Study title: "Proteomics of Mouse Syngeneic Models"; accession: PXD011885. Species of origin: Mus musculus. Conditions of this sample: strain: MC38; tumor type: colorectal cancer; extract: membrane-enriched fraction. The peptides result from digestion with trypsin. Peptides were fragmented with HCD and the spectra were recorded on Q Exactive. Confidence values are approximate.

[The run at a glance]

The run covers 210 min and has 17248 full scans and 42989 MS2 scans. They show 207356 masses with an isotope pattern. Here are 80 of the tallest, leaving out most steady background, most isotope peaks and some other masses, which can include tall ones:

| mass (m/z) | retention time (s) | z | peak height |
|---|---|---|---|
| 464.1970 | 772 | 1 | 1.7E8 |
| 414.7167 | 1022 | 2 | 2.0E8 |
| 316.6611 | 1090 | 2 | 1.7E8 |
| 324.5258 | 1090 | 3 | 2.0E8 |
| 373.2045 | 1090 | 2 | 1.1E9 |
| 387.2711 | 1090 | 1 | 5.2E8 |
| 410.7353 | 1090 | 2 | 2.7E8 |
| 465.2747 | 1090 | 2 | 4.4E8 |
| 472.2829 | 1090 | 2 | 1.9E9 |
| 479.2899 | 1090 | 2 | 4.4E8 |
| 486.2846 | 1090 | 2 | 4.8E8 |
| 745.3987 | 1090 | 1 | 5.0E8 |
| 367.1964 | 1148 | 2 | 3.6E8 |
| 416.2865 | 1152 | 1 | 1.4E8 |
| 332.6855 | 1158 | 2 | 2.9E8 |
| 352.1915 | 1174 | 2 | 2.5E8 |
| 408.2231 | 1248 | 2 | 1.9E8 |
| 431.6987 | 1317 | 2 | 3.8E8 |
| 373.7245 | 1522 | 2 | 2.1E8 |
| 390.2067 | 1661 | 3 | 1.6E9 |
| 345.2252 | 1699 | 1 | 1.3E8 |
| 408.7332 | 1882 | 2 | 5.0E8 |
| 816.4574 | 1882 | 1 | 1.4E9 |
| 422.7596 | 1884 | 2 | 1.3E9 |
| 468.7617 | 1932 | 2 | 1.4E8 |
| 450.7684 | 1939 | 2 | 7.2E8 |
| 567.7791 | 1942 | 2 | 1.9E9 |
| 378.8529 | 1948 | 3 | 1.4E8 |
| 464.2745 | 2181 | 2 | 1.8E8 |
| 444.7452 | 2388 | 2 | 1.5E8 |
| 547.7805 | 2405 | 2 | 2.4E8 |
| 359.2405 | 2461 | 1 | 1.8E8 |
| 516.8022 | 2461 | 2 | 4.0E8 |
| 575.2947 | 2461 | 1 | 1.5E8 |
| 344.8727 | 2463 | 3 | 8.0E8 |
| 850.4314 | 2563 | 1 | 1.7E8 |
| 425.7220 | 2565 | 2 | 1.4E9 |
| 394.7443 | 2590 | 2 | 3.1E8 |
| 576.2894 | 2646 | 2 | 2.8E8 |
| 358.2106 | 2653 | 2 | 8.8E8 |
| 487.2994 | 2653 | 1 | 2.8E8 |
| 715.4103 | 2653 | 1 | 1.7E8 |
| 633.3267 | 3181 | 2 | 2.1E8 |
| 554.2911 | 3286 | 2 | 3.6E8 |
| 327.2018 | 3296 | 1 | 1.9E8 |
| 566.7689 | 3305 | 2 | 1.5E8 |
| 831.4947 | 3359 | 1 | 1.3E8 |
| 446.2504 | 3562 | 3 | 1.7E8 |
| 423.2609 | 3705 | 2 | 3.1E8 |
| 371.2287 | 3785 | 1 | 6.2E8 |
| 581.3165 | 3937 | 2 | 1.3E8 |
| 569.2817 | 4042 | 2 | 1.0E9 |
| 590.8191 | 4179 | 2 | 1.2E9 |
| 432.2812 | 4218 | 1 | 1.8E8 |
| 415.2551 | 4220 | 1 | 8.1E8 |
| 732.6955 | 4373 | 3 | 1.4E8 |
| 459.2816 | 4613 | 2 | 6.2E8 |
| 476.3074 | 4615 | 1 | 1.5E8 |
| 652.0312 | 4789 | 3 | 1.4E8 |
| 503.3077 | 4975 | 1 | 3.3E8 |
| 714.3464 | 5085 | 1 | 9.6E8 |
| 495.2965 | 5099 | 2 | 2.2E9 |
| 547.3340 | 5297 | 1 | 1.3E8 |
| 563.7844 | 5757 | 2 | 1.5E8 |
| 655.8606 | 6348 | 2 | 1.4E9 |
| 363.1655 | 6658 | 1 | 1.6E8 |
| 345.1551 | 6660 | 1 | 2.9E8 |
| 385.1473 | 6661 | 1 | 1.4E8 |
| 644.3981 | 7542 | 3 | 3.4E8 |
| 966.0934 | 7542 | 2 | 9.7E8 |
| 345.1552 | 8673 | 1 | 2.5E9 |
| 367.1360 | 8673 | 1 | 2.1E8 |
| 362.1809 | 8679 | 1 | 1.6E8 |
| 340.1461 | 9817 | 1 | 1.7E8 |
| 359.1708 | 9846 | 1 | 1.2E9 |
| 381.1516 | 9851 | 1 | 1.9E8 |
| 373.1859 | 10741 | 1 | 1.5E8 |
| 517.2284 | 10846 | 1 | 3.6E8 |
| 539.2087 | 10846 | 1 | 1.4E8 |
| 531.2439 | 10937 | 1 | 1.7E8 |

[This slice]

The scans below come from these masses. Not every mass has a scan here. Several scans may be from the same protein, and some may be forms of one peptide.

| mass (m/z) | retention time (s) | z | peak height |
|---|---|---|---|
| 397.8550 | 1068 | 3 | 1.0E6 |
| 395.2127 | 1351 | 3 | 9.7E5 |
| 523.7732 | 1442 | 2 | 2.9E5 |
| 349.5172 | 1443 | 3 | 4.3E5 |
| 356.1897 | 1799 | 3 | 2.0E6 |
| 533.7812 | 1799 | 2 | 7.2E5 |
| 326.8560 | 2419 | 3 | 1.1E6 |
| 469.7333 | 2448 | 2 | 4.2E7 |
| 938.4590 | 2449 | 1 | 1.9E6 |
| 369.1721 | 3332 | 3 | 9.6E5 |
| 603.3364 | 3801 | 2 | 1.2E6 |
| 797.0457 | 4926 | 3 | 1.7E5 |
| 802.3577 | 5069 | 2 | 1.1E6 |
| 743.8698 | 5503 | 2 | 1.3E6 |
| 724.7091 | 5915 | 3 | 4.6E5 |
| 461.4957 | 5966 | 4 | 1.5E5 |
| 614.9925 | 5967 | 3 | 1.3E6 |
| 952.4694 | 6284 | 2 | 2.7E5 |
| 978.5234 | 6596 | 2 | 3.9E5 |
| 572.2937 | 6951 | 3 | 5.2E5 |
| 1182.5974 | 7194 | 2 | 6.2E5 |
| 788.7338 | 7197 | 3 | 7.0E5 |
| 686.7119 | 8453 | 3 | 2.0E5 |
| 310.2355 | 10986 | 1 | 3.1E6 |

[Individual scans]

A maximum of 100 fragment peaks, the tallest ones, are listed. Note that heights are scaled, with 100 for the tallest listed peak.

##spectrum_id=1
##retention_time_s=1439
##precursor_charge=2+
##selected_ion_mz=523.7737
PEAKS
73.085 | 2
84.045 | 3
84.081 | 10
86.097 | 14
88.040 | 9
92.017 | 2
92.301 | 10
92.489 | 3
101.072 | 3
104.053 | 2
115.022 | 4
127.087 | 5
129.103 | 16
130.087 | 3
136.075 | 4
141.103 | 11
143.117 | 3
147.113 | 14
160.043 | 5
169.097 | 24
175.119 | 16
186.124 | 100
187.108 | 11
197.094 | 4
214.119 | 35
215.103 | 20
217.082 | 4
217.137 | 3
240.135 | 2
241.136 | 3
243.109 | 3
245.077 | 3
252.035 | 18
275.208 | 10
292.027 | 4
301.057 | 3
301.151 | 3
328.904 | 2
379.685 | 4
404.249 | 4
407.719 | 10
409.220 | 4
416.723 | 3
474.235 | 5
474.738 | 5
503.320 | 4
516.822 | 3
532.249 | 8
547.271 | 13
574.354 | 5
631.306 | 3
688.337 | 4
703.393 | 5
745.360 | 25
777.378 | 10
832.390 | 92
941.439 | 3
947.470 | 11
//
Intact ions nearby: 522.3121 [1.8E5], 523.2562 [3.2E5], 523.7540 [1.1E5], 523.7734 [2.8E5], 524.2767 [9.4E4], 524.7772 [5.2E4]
First choice: VDEEAVEKK
How sure: almost certain
Other contenders: none
Peak annotations: 84.045 -> imm E-H2O, 84.081 -> imm K-NH3, 88.040 -> imm D, 129.103 -> y1-H2O, 130.087 -> y1-NH3, 147.113 -> y1, 187.108 -> a2, 197.094 -> b2-H2O, 215.103 -> b2, 275.208 -> y2, 404.249 -> y3, 407.719 -> y7-H2O(2+), 416.723 -> y7(2+), 474.235 -> y8(2+), 474.738 -> y8(2+) 13C, 503.320 -> y4, 574.354 -> y5, 703.393 -> y6, 947.470 -> y8
Likely co-fragmented peptide: NVSGGVQNDR, charge 2, m/z 523.25; its peaks: 175.119 -> y1, 214.119 -> b2, 301.151 -> b3, 532.249 -> y4, 688.337 -> y6, 745.360 -> y7, 832.390 -> y8

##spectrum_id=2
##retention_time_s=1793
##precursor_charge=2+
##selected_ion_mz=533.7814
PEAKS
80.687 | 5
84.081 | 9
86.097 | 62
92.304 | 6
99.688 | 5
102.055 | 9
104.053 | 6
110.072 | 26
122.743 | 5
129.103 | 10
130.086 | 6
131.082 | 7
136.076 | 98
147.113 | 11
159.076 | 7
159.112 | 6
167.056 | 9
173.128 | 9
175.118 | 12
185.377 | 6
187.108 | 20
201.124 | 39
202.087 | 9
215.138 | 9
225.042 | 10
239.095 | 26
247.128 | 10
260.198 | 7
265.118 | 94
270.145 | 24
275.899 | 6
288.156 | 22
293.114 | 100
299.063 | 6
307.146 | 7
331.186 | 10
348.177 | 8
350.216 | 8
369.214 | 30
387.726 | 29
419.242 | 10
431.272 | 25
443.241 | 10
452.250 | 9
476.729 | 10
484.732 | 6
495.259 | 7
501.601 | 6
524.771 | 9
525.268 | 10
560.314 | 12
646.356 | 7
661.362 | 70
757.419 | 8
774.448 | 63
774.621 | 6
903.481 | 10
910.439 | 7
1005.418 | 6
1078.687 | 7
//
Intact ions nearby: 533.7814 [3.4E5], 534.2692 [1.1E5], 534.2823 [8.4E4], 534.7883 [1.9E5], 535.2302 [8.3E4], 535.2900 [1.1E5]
First choice: YEITEQRK
How sure: almost certain
Other contenders: none
Peak annotations: 84.081 -> imm K-NH3, 86.097 -> imm L/I, 102.055 -> imm E, 129.103 -> y1-H2O, 130.086 -> y1-NH3, 136.076 -> imm Y, 147.113 -> y1, 215.138 -> int IT, 265.118 -> a2, 293.114 -> b2, 331.186 -> y5(2+), 387.726 -> y6(2+), 431.272 -> y3, 443.241 -> y7-H2O(2+), 452.250 -> y7(2+), 524.771 -> precursor-H2O(2+), 525.268 -> precursor-NH3(2+), 560.314 -> y4, 661.362 -> y5, 757.419 -> y6-NH3, 774.448 -> y6, 903.481 -> y7

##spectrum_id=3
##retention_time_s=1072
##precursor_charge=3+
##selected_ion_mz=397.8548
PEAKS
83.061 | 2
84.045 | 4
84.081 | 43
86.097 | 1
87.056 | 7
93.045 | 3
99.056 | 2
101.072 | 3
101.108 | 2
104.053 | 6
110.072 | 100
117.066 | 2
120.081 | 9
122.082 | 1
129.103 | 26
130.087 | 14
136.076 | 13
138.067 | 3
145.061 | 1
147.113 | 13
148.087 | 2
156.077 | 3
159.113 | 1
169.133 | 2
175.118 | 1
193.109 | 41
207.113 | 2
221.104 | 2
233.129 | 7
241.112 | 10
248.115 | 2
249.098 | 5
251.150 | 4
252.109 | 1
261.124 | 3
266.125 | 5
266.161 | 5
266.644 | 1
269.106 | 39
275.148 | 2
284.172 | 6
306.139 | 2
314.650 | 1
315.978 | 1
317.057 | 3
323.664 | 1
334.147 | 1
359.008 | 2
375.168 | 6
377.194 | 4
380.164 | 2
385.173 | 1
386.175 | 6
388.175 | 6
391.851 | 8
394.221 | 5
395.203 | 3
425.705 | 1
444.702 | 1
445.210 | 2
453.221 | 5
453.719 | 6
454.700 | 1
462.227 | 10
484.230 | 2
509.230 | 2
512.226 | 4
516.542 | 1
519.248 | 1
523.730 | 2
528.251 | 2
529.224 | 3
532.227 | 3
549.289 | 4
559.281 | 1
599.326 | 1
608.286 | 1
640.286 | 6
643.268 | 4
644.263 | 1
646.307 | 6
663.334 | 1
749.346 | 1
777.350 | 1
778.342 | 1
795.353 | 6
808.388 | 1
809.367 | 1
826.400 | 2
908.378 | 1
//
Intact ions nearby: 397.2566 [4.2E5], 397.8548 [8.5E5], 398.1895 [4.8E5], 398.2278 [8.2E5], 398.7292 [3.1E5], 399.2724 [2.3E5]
First choice: HMPYNHQHK
How sure: almost certain
Other contenders: none
Peak annotations: 84.045 -> imm Q-NH3, 84.081 -> imm K-NH3, 87.056 -> imm N, 101.072 -> imm Q, 101.108 -> imm K, 104.053 -> imm M, 110.072 -> imm H, 129.103 -> y1-H2O, 130.087 -> y1-NH3, 136.076 -> imm Y, 147.113 -> y1, 233.129 -> int PY-CO, 241.112 -> a2, 252.109 -> int NH, 261.124 -> int PY, 266.125 -> int HQ, 266.161 -> y2-H2O, 269.106 -> b2, 275.148 -> y4(2+), 284.172 -> y2, 375.168 -> int PYN, 391.851 -> precursor-H2O(3+), 394.221 -> y3-H2O, 395.203 -> y3-NH3, 453.719 -> y7-NH3(2+), 454.700 -> b7(2+), 462.227 -> y7(2+), 512.226 -> int PYNH, 529.224 -> b4, 549.289 -> y4, 640.286 -> int PYNHQ, 643.268 -> b5, 646.307 -> y5-NH3, 663.334 -> y5, 809.367 -> y6-NH3, 826.400 -> y6, 908.378 -> b7

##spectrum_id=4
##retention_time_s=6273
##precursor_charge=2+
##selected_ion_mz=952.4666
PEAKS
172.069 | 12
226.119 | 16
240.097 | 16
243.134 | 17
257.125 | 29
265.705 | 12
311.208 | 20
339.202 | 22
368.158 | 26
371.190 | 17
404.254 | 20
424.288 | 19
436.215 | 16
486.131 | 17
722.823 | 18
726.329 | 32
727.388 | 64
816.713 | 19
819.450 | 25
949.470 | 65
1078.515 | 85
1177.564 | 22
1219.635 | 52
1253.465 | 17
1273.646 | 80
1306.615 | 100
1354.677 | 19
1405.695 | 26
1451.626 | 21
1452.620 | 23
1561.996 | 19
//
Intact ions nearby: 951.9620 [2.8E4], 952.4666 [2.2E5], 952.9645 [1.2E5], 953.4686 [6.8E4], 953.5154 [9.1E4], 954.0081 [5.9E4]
First choice: IEQQVEVEADDMISAVK
How sure: highly likely
Other contenders: none
Peak annotations: 243.134 -> b2, 371.190 -> b3, 404.254 -> y4, 949.470 -> y9, 1078.515 -> y10, 1177.564 -> y11, 1306.615 -> y12, 1405.695 -> y13

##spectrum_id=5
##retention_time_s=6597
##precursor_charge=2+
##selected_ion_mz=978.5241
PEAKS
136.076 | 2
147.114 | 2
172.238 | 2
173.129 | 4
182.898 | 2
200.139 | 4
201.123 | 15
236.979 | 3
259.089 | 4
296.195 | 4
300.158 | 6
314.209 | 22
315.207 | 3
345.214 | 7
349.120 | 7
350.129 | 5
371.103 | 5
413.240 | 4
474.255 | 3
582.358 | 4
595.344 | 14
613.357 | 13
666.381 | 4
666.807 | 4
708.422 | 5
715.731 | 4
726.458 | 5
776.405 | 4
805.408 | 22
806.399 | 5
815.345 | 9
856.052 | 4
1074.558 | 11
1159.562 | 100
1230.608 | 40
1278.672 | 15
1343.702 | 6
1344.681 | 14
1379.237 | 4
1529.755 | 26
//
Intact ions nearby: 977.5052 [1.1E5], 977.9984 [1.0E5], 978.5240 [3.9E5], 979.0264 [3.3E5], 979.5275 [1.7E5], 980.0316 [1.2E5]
First choice: SLLIGELAPEQPSFEPTK
How sure: almost certain
Other contenders: none
Peak annotations: 147.114 -> y1, 173.129 -> a2, 201.123 -> b2, 296.195 -> b3-H2O, 300.158 -> int IGE, 314.209 -> b3, 345.214 -> y3, 413.240 -> int LIGE, 474.255 -> y4, 595.344 -> b6-H2O, 613.357 -> b6, 708.422 -> b7-H2O, 805.408 -> y7, 1159.562 -> y10, 1230.608 -> y11, 1343.702 -> y12, 1529.755 -> y14

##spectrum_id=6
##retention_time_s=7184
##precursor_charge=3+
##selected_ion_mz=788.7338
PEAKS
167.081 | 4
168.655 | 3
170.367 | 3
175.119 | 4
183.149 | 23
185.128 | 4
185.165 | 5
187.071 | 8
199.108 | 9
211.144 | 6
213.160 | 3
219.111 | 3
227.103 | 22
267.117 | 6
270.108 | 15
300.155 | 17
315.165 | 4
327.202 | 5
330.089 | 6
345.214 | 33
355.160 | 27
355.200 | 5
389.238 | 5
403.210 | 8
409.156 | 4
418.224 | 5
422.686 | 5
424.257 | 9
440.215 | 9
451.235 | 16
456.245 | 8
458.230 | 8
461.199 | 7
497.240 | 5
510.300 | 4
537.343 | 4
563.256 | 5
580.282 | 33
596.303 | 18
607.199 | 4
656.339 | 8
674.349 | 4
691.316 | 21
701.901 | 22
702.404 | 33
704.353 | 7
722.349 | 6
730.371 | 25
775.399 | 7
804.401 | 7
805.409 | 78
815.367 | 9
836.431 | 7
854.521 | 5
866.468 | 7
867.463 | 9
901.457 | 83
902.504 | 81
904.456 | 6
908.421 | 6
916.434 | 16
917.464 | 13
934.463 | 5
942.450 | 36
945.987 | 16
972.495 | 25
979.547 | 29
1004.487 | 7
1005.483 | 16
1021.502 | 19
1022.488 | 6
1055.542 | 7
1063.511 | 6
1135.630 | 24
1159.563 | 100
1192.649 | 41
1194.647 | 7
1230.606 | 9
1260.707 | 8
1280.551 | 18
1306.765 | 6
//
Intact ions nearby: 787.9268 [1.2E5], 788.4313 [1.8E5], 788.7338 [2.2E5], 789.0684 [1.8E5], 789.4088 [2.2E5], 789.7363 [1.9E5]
Compared with scan 5, this peptide measures about 408.15 Da heavier. The peaks in common include scan 5's y3, y7, y10 and y11. Moved by the same mass: that scan's b3 to 722.349 (b6 here), b6 to 1021.502 (b9 here).
First choice: YMNSLLIGELAPEQPSFEPTK
How sure: highly likely
Other contenders: none
Peak annotations: 267.117 -> a2, 300.155 -> int IGE, 315.165 -> int NSL, 327.202 -> y3-H2O, 345.214 -> y3, 355.160 -> int PEQ, 403.210 -> y7(2+), 409.156 -> b3, 456.245 -> y4-H2O, 458.230 -> y8-H2O(2+), 580.282 -> y10(2+), 704.353 -> b6-H2O, 722.349 -> b6, 805.409 -> y7, 916.434 -> y8-NH3, 1004.487 -> b9-NH3, 1021.502 -> b9, 1159.563 -> y10, 1230.606 -> y11
Likely co-fragmented peptide: LVATDGAFSMDGDIAPLQDIC[Carbamidomethyl]R, charge 3, m/z 789.04; its peaks: 175.119 -> y1, 213.160 -> b2, 691.316 -> y5, 775.399 -> b8, 804.401 -> y6, 901.457 -> y7, 972.495 -> y8, 1280.551 -> b13

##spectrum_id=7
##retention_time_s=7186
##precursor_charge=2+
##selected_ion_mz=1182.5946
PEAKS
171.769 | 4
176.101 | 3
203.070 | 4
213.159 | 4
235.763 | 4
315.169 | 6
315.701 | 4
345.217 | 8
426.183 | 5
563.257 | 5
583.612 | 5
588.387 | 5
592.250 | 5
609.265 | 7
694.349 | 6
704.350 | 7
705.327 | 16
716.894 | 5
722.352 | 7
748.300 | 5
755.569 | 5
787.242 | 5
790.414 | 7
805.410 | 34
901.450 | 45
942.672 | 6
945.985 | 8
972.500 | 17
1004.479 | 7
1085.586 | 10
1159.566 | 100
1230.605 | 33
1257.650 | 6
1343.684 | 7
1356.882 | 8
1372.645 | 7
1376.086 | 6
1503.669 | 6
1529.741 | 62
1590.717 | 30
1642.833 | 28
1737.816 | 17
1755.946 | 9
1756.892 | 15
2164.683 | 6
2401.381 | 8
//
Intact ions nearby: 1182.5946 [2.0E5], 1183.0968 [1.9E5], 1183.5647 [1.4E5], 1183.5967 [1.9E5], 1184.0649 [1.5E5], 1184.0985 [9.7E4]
Same neutral mass as scan 6, in a different charge state and at about the same time. The peaks in common include that scan's b6, y3, y7, y10 and y11.
First choice: YMNSLLIGELAPEQPSFEPTK
How sure: highly likely
Other contenders: none
Peak annotations: 315.169 -> int NSL, 345.217 -> y3, 592.250 -> b5-NH3, 609.265 -> b5, 704.350 -> b6-H2O, 705.327 -> b6-NH3, 722.352 -> b6, 805.410 -> y7, 1004.479 -> b9-NH3, 1159.566 -> y10, 1230.605 -> y11, 1343.684 -> y12, 1529.741 -> y14, 1642.833 -> y15, 1755.946 -> y16

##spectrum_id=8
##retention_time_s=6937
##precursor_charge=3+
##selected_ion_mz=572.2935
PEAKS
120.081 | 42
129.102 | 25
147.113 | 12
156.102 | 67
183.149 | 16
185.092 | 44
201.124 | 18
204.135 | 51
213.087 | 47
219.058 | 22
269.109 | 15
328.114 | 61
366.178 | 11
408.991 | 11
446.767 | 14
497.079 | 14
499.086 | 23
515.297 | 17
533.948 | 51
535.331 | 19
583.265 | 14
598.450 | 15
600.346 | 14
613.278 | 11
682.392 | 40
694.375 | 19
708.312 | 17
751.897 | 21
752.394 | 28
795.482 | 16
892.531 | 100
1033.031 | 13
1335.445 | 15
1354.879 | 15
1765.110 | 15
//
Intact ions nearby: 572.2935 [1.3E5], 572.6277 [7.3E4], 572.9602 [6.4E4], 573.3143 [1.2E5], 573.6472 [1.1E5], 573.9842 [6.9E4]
First choice: DPDINMHPLFFALGK
How sure: almost certain
Other contenders: none
Peak annotations: 120.081 -> imm F, 129.102 -> y1-H2O, 147.113 -> y1, 185.092 -> a2, 204.135 -> y2, 213.087 -> b2, 269.109 -> int MH, 328.114 -> b3, 446.767 -> y8(2+), 515.297 -> y9(2+), 533.948 -> y14(3+), 682.392 -> y6, 708.312 -> int PDINMH, 751.897 -> y13(2+), 752.394 -> y13(2+) 13C, 795.482 -> y7, 892.531 -> y8

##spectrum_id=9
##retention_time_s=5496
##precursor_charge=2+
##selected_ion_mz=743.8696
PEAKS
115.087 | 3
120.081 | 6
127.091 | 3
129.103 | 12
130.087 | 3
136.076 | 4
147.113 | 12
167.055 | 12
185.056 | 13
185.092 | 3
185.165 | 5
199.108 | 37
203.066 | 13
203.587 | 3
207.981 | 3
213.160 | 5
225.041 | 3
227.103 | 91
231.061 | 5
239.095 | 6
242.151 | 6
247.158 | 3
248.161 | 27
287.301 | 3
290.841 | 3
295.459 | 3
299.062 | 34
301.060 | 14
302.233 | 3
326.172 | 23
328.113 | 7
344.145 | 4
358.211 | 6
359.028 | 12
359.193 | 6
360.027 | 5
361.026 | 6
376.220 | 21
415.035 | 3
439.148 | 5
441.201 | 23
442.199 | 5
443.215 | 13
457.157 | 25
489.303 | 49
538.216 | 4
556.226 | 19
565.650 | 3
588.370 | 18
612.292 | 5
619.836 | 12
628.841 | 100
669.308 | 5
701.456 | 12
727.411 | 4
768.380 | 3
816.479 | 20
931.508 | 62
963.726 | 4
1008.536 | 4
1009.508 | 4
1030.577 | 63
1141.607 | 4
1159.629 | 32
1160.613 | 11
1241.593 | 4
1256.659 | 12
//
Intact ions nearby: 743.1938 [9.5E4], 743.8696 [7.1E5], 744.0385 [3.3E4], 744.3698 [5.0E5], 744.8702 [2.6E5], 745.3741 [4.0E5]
First choice: DDPEVDDLVLQTK
How sure: almost certain
Other contenders: none
Peak annotations: 129.103 -> y1-H2O, 130.087 -> y1-NH3, 147.113 -> y1, 185.165 -> int LV-CO, 199.108 -> int PE-CO, 203.066 -> a2, 213.160 -> int LV, 227.103 -> int PE, 231.061 -> b2, 242.151 -> int LQ, 248.161 -> y2, 326.172 -> int PEV, 328.113 -> b3, 344.145 -> int EVD, 358.211 -> y3-H2O, 359.193 -> y3-NH3, 376.220 -> y3, 439.148 -> b4-H2O, 441.201 -> int DPEV, 443.215 -> int VDDL, 457.157 -> b4, 489.303 -> y4, 538.216 -> b5-H2O, 556.226 -> b5, 588.370 -> y5, 619.836 -> y11-H2O(2+), 628.841 -> y11(2+), 669.308 -> int PEVDDL, 701.456 -> y6, 816.479 -> y7, 931.508 -> y8, 1030.577 -> y9, 1141.607 -> y10-H2O, 1159.629 -> y10

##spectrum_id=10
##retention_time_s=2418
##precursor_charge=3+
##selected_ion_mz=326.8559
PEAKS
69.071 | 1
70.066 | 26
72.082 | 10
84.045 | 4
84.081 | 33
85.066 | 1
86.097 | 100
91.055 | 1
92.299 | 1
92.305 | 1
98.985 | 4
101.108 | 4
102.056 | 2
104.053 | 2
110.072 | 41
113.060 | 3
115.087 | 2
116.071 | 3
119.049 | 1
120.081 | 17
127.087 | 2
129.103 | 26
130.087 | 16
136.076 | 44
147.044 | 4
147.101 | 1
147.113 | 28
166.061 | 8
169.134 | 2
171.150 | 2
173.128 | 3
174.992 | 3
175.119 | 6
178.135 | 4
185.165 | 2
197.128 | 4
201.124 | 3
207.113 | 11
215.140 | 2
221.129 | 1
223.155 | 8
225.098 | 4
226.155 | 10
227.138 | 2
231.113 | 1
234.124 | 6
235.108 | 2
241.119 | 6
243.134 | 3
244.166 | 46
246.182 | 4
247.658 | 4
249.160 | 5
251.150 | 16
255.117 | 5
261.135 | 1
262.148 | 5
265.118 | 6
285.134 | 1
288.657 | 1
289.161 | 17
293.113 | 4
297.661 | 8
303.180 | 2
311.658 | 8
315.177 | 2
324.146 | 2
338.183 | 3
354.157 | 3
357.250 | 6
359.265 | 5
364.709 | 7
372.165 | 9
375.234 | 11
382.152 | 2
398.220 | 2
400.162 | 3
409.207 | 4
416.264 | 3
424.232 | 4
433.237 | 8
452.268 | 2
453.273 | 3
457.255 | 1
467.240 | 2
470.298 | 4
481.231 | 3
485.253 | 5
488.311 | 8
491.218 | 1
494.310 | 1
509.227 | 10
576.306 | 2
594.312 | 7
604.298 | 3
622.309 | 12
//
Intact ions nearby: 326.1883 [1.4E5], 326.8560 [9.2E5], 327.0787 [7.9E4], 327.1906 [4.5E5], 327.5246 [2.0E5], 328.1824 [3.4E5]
First choice: LHSFHIPK
How sure: almost certain
Other contenders: none
Peak annotations: 70.066 -> imm P, 84.081 -> imm K-NH3, 86.097 -> imm L/I, 101.108 -> imm K, 110.072 -> imm H, 120.081 -> imm F, 129.103 -> y1-H2O, 130.087 -> y1-NH3, 147.113 -> y1, 207.113 -> int SF-CO, 223.155 -> a2, 225.098 -> int HS, 226.155 -> y2-H2O, 227.138 -> y2-NH3, 234.124 -> b4-H2O(2+), 235.108 -> int SF, 244.166 -> y2, 247.658 -> y4(2+), 251.150 -> b2, 285.134 -> int FH, 289.161 -> y7(3+), 311.658 -> b5(2+), 338.183 -> b3, 354.157 -> int HSF-H2O, 357.250 -> y3, 364.709 -> y6(2+), 372.165 -> int HSF, 398.220 -> int FHI, 424.232 -> y7-H2O(2+), 433.237 -> y7(2+), 457.255 -> a4, 467.240 -> b4-H2O, 485.253 -> b4, 494.310 -> y4, 509.227 -> int HSFH, 594.312 -> a5, 604.298 -> b5-H2O, 622.309 -> b5

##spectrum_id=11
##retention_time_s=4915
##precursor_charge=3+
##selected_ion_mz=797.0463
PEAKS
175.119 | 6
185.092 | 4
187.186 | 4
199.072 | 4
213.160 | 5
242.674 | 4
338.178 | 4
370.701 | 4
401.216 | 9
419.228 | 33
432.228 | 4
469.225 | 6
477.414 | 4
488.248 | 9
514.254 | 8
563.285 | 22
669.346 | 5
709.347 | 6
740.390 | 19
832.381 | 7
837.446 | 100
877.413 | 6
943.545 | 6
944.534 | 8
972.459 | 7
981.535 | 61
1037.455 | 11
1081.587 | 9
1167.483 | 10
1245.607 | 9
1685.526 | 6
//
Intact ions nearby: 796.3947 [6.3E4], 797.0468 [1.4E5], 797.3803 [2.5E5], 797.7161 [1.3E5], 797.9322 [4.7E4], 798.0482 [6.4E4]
First choice: SHLMSLYSAC[Carbamidomethyl]SSEVPPGPVDQK
How sure: about even
Other contenders: none
Peak annotations: 338.178 -> b3, 370.701 -> y7(2+), 419.228 -> y8(2+), 469.225 -> b4, 563.285 -> int PPGPVD, 669.346 -> b6, 740.390 -> y7, 837.446 -> y8, 972.459 -> b9-H2O

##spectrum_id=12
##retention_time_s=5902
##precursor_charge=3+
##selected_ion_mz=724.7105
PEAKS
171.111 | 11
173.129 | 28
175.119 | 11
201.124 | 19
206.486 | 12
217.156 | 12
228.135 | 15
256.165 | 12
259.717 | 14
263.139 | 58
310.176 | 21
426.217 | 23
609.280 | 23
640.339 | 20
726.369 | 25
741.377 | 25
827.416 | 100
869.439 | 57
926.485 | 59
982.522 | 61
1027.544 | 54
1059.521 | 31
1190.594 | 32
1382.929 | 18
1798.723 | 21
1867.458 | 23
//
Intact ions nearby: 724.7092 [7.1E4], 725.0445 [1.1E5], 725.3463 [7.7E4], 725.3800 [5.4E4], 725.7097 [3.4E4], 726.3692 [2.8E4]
First choice: KEIDPGTQLYTVTSSLEYK
How sure: almost certain
Other contenders: none
Peak annotations: 173.129 -> int TV-CO, 201.124 -> int TV, 310.176 -> y2, 426.217 -> b8-H2O(2+), 640.339 -> b6, 726.369 -> y6, 741.377 -> b7, 827.416 -> y7, 869.439 -> b8, 926.485 -> y8, 982.522 -> b9, 1027.544 -> y9, 1190.594 -> y10

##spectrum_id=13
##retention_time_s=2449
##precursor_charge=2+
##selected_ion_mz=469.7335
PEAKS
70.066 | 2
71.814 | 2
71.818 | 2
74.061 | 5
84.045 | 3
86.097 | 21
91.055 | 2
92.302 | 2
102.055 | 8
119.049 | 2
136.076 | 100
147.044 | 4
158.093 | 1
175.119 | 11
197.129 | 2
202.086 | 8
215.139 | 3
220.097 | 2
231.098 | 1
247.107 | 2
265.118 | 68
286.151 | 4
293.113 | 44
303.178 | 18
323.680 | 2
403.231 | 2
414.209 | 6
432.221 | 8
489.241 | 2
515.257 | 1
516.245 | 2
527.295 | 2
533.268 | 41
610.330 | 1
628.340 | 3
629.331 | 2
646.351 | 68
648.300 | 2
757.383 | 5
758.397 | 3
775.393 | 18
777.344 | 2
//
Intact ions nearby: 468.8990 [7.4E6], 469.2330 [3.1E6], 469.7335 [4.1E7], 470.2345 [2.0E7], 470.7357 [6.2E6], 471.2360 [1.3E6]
Against scan 2, this peptide measures about 128.10 Da lighter. Shared peaks include scan 2's b2. Moved by the same mass, divided by the ion's charge: that scan's y3 to 303.178 (y2 here), y4 to 432.221 (y3 here), y5 to 533.268 (y4 here), y6 to 646.351 (y5 here), y6(2+) to 323.680 (y5(2+) here).
First choice: YEITEQR
How sure: almost certain
Other contenders: none
Peak annotations: 74.061 -> imm T, 84.045 -> imm E-H2O, 86.097 -> imm L/I, 102.055 -> imm E, 136.076 -> imm Y, 158.093 -> y1-NH3, 175.119 -> y1, 197.129 -> int IT-H2O, 215.139 -> int IT, 231.098 -> int TE, 265.118 -> a2, 286.151 -> y2-NH3, 293.113 -> b2, 303.178 -> y2, 323.680 -> y5(2+), 414.209 -> y3-H2O, 432.221 -> y3, 515.257 -> y4-H2O, 516.245 -> y4-NH3, 533.268 -> y4, 628.340 -> y5-H2O, 629.331 -> y5-NH3, 646.351 -> y5, 757.383 -> y6-H2O, 775.393 -> y6

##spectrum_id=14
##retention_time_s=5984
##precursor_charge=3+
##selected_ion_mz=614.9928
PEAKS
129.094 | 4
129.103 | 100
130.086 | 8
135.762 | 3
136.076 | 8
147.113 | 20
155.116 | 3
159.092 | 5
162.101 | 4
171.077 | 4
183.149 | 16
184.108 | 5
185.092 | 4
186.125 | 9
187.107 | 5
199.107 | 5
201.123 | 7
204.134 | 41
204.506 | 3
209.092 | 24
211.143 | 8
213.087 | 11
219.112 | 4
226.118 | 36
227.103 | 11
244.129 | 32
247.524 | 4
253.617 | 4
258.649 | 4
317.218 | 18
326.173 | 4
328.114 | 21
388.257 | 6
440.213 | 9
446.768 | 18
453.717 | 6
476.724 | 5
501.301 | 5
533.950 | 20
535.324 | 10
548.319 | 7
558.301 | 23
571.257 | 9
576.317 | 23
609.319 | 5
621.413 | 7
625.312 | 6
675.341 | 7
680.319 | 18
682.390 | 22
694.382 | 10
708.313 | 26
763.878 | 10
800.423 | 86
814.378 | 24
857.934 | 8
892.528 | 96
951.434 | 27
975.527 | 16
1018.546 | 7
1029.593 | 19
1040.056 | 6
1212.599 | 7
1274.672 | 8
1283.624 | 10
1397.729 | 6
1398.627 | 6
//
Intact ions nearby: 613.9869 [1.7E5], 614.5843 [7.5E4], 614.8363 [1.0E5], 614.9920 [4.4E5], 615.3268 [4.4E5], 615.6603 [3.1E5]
Compared with scan 8, this peptide measures about 128.10 Da heavier. Recurring here: that scan's y1, y2, y6, y8, y8(2+) and y14(3+).
First choice: KDPDINMHPLFFALGK
How sure: almost certain
Other contenders: none
Peak annotations: 129.103 -> y1-H2O, 130.086 -> y1-NH3, 147.113 -> y1, 183.149 -> int PL-CO, 185.092 -> int DP-CO, 186.125 -> y2-H2O, 187.107 -> y2-NH3, 204.134 -> y2, 211.143 -> int PL, 213.087 -> int DP, 219.112 -> int FA, 226.118 -> b2-H2O, 227.103 -> b2-NH3, 244.129 -> b2, 317.218 -> y3, 326.173 -> int PDI, 328.114 -> int DPD, 388.257 -> y4, 440.213 -> int PDIN, 446.768 -> y8(2+), 533.950 -> y14(3+), 535.324 -> y5, 571.257 -> int PDINM, 576.317 -> int PLFFA, 609.319 -> precursor-NH3(3+), 682.390 -> y6, 694.382 -> y12(2+), 708.313 -> int PDINMH, 763.878 -> b13(2+), 800.423 -> y14(2+), 814.378 -> b7, 857.934 -> y15(2+), 892.528 -> y8, 951.434 -> b8, 1029.593 -> y9, 1274.672 -> y11

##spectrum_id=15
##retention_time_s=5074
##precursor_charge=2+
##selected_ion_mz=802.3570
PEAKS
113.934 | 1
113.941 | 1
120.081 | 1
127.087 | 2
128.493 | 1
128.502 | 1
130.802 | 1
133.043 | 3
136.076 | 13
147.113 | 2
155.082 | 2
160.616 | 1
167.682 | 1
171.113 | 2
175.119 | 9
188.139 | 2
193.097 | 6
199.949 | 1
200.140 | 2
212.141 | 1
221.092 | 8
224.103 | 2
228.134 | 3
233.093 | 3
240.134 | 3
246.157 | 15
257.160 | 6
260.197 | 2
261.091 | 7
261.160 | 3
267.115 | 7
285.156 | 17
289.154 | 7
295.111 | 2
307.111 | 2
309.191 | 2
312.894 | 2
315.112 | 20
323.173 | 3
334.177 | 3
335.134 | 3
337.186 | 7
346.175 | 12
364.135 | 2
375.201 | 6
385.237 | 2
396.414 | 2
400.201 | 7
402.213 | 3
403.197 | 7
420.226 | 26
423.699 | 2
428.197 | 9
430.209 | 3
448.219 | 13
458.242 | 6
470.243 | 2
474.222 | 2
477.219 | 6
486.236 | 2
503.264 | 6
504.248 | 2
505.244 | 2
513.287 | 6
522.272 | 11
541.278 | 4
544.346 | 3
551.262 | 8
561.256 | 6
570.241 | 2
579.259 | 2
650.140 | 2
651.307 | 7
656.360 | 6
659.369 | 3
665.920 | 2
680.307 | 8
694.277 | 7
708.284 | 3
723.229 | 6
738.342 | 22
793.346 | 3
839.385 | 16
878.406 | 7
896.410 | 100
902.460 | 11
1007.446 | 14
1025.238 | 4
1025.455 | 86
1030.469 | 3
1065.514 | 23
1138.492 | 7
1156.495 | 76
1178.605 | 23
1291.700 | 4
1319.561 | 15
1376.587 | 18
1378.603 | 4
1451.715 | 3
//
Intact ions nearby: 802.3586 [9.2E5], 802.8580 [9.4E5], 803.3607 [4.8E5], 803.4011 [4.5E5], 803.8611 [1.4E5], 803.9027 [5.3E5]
First choice: GGLGYMEGTSEFEAR
How sure: almost certain
Other contenders: none
Peak annotations: 120.081 -> imm F, 136.076 -> imm Y, 171.113 -> int GL, 175.119 -> y1, 193.097 -> int GY-CO, 200.140 -> a3, 221.092 -> int GY, 228.134 -> b3, 246.157 -> y2, 257.160 -> a4, 261.091 -> int ME, 267.115 -> int YM-CO, 285.156 -> b4, 295.111 -> int YM, 334.177 -> int LGY, 375.201 -> y3, 420.226 -> a5, 430.209 -> b5-H2O, 448.219 -> b5, 505.244 -> y4-NH3, 522.272 -> y4, 551.262 -> a6, 561.256 -> b6-H2O, 570.241 -> y10-NH3(2+), 579.259 -> b6, 651.307 -> y5, 738.342 -> y6, 793.346 -> precursor-H2O(2+), 839.385 -> y7, 878.406 -> y8-H2O, 896.410 -> y8, 1007.446 -> y9-H2O, 1025.455 -> y9, 1138.492 -> y10-H2O, 1156.495 -> y10, 1319.561 -> y11, 1376.587 -> y12

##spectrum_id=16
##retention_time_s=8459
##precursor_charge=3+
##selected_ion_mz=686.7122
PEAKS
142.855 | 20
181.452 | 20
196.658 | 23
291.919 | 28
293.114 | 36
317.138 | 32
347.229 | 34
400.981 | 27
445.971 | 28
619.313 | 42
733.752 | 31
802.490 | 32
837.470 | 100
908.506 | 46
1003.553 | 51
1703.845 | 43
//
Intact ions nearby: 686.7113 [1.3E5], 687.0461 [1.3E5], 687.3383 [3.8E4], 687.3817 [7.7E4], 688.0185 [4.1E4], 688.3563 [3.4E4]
First choice: YESKPLLTAFADIVYSLK
How sure: highly likely
Other contenders: none
Peak annotations: 293.114 -> b2, 347.229 -> y3, 837.470 -> y7, 908.506 -> y8, 1003.553 -> b9

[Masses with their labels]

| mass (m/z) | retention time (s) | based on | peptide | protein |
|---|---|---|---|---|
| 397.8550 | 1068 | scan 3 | HMPYNHQHK | Fads1 |
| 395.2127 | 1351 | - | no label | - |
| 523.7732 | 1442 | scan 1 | VDEEAVEKK | Baz1b |
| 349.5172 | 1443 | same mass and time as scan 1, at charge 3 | VDEEAVEKK | Baz1b |
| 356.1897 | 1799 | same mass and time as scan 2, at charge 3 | YEITEQRK | Rpl6 |
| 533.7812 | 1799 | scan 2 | YEITEQRK | Rpl6 |
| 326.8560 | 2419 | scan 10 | LHSFHIPK | Baz1b |
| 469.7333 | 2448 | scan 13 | YEITEQR | Rpl6 |
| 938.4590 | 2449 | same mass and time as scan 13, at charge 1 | YEITEQR | Rpl6 |
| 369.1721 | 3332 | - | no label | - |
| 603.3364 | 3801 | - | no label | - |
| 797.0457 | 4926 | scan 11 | SHLMSLYSAC[Carbamidomethyl]SSEVPPGPVDQK (uncertain) | Bag2, if the peptide is right |
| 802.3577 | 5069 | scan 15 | GGLGYMEGTSEFEAR | Baz1b |
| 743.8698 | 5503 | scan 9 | DDPEVDDLVLQTK | Baz1b |
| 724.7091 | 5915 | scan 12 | KEIDPGTQLYTVTSSLEYK | Alcam |
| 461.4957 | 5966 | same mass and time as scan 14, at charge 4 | KDPDINMHPLFFALGK | Fads1 |
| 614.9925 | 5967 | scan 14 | KDPDINMHPLFFALGK | Fads1 |
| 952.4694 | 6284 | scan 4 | IEQQVEVEADDMISAVK | Baz1b |
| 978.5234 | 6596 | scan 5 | SLLIGELAPEQPSFEPTK | Fads1 |
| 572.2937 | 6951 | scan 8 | DPDINMHPLFFALGK | Fads1 |
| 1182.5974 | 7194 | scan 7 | YMNSLLIGELAPEQPSFEPTK | Fads1 |
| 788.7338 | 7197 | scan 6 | YMNSLLIGELAPEQPSFEPTK | Fads1 |
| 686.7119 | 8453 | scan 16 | YESKPLLTAFADIVYSLK | Fads1 |
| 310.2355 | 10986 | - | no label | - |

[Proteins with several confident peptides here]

- Scans 1, 4, 9, 10 and 15: 5 peptides of Tyrosine-protein kinase BAZ1B (Baz1b, Q9Z277). These scans cover residues 143-151, 380-387, 828-844, 1069-1083 and 1319-1331 of its 1479 residues.
- Scans 2 and 13: 2 peptides of Large ribosomal subunit protein eL6 (Rpl6, P47911). These scans cover residues 248-255 of its 296 residues.
- Scans 3, 5, 6, 7, 8, 14 and 16: 6 peptides of Acyl-CoA (8-3)-desaturase (Fads1, Q920L1). These scans cover residues 87-107, 231-246, 259-267 and 417-434 of its 447 residues.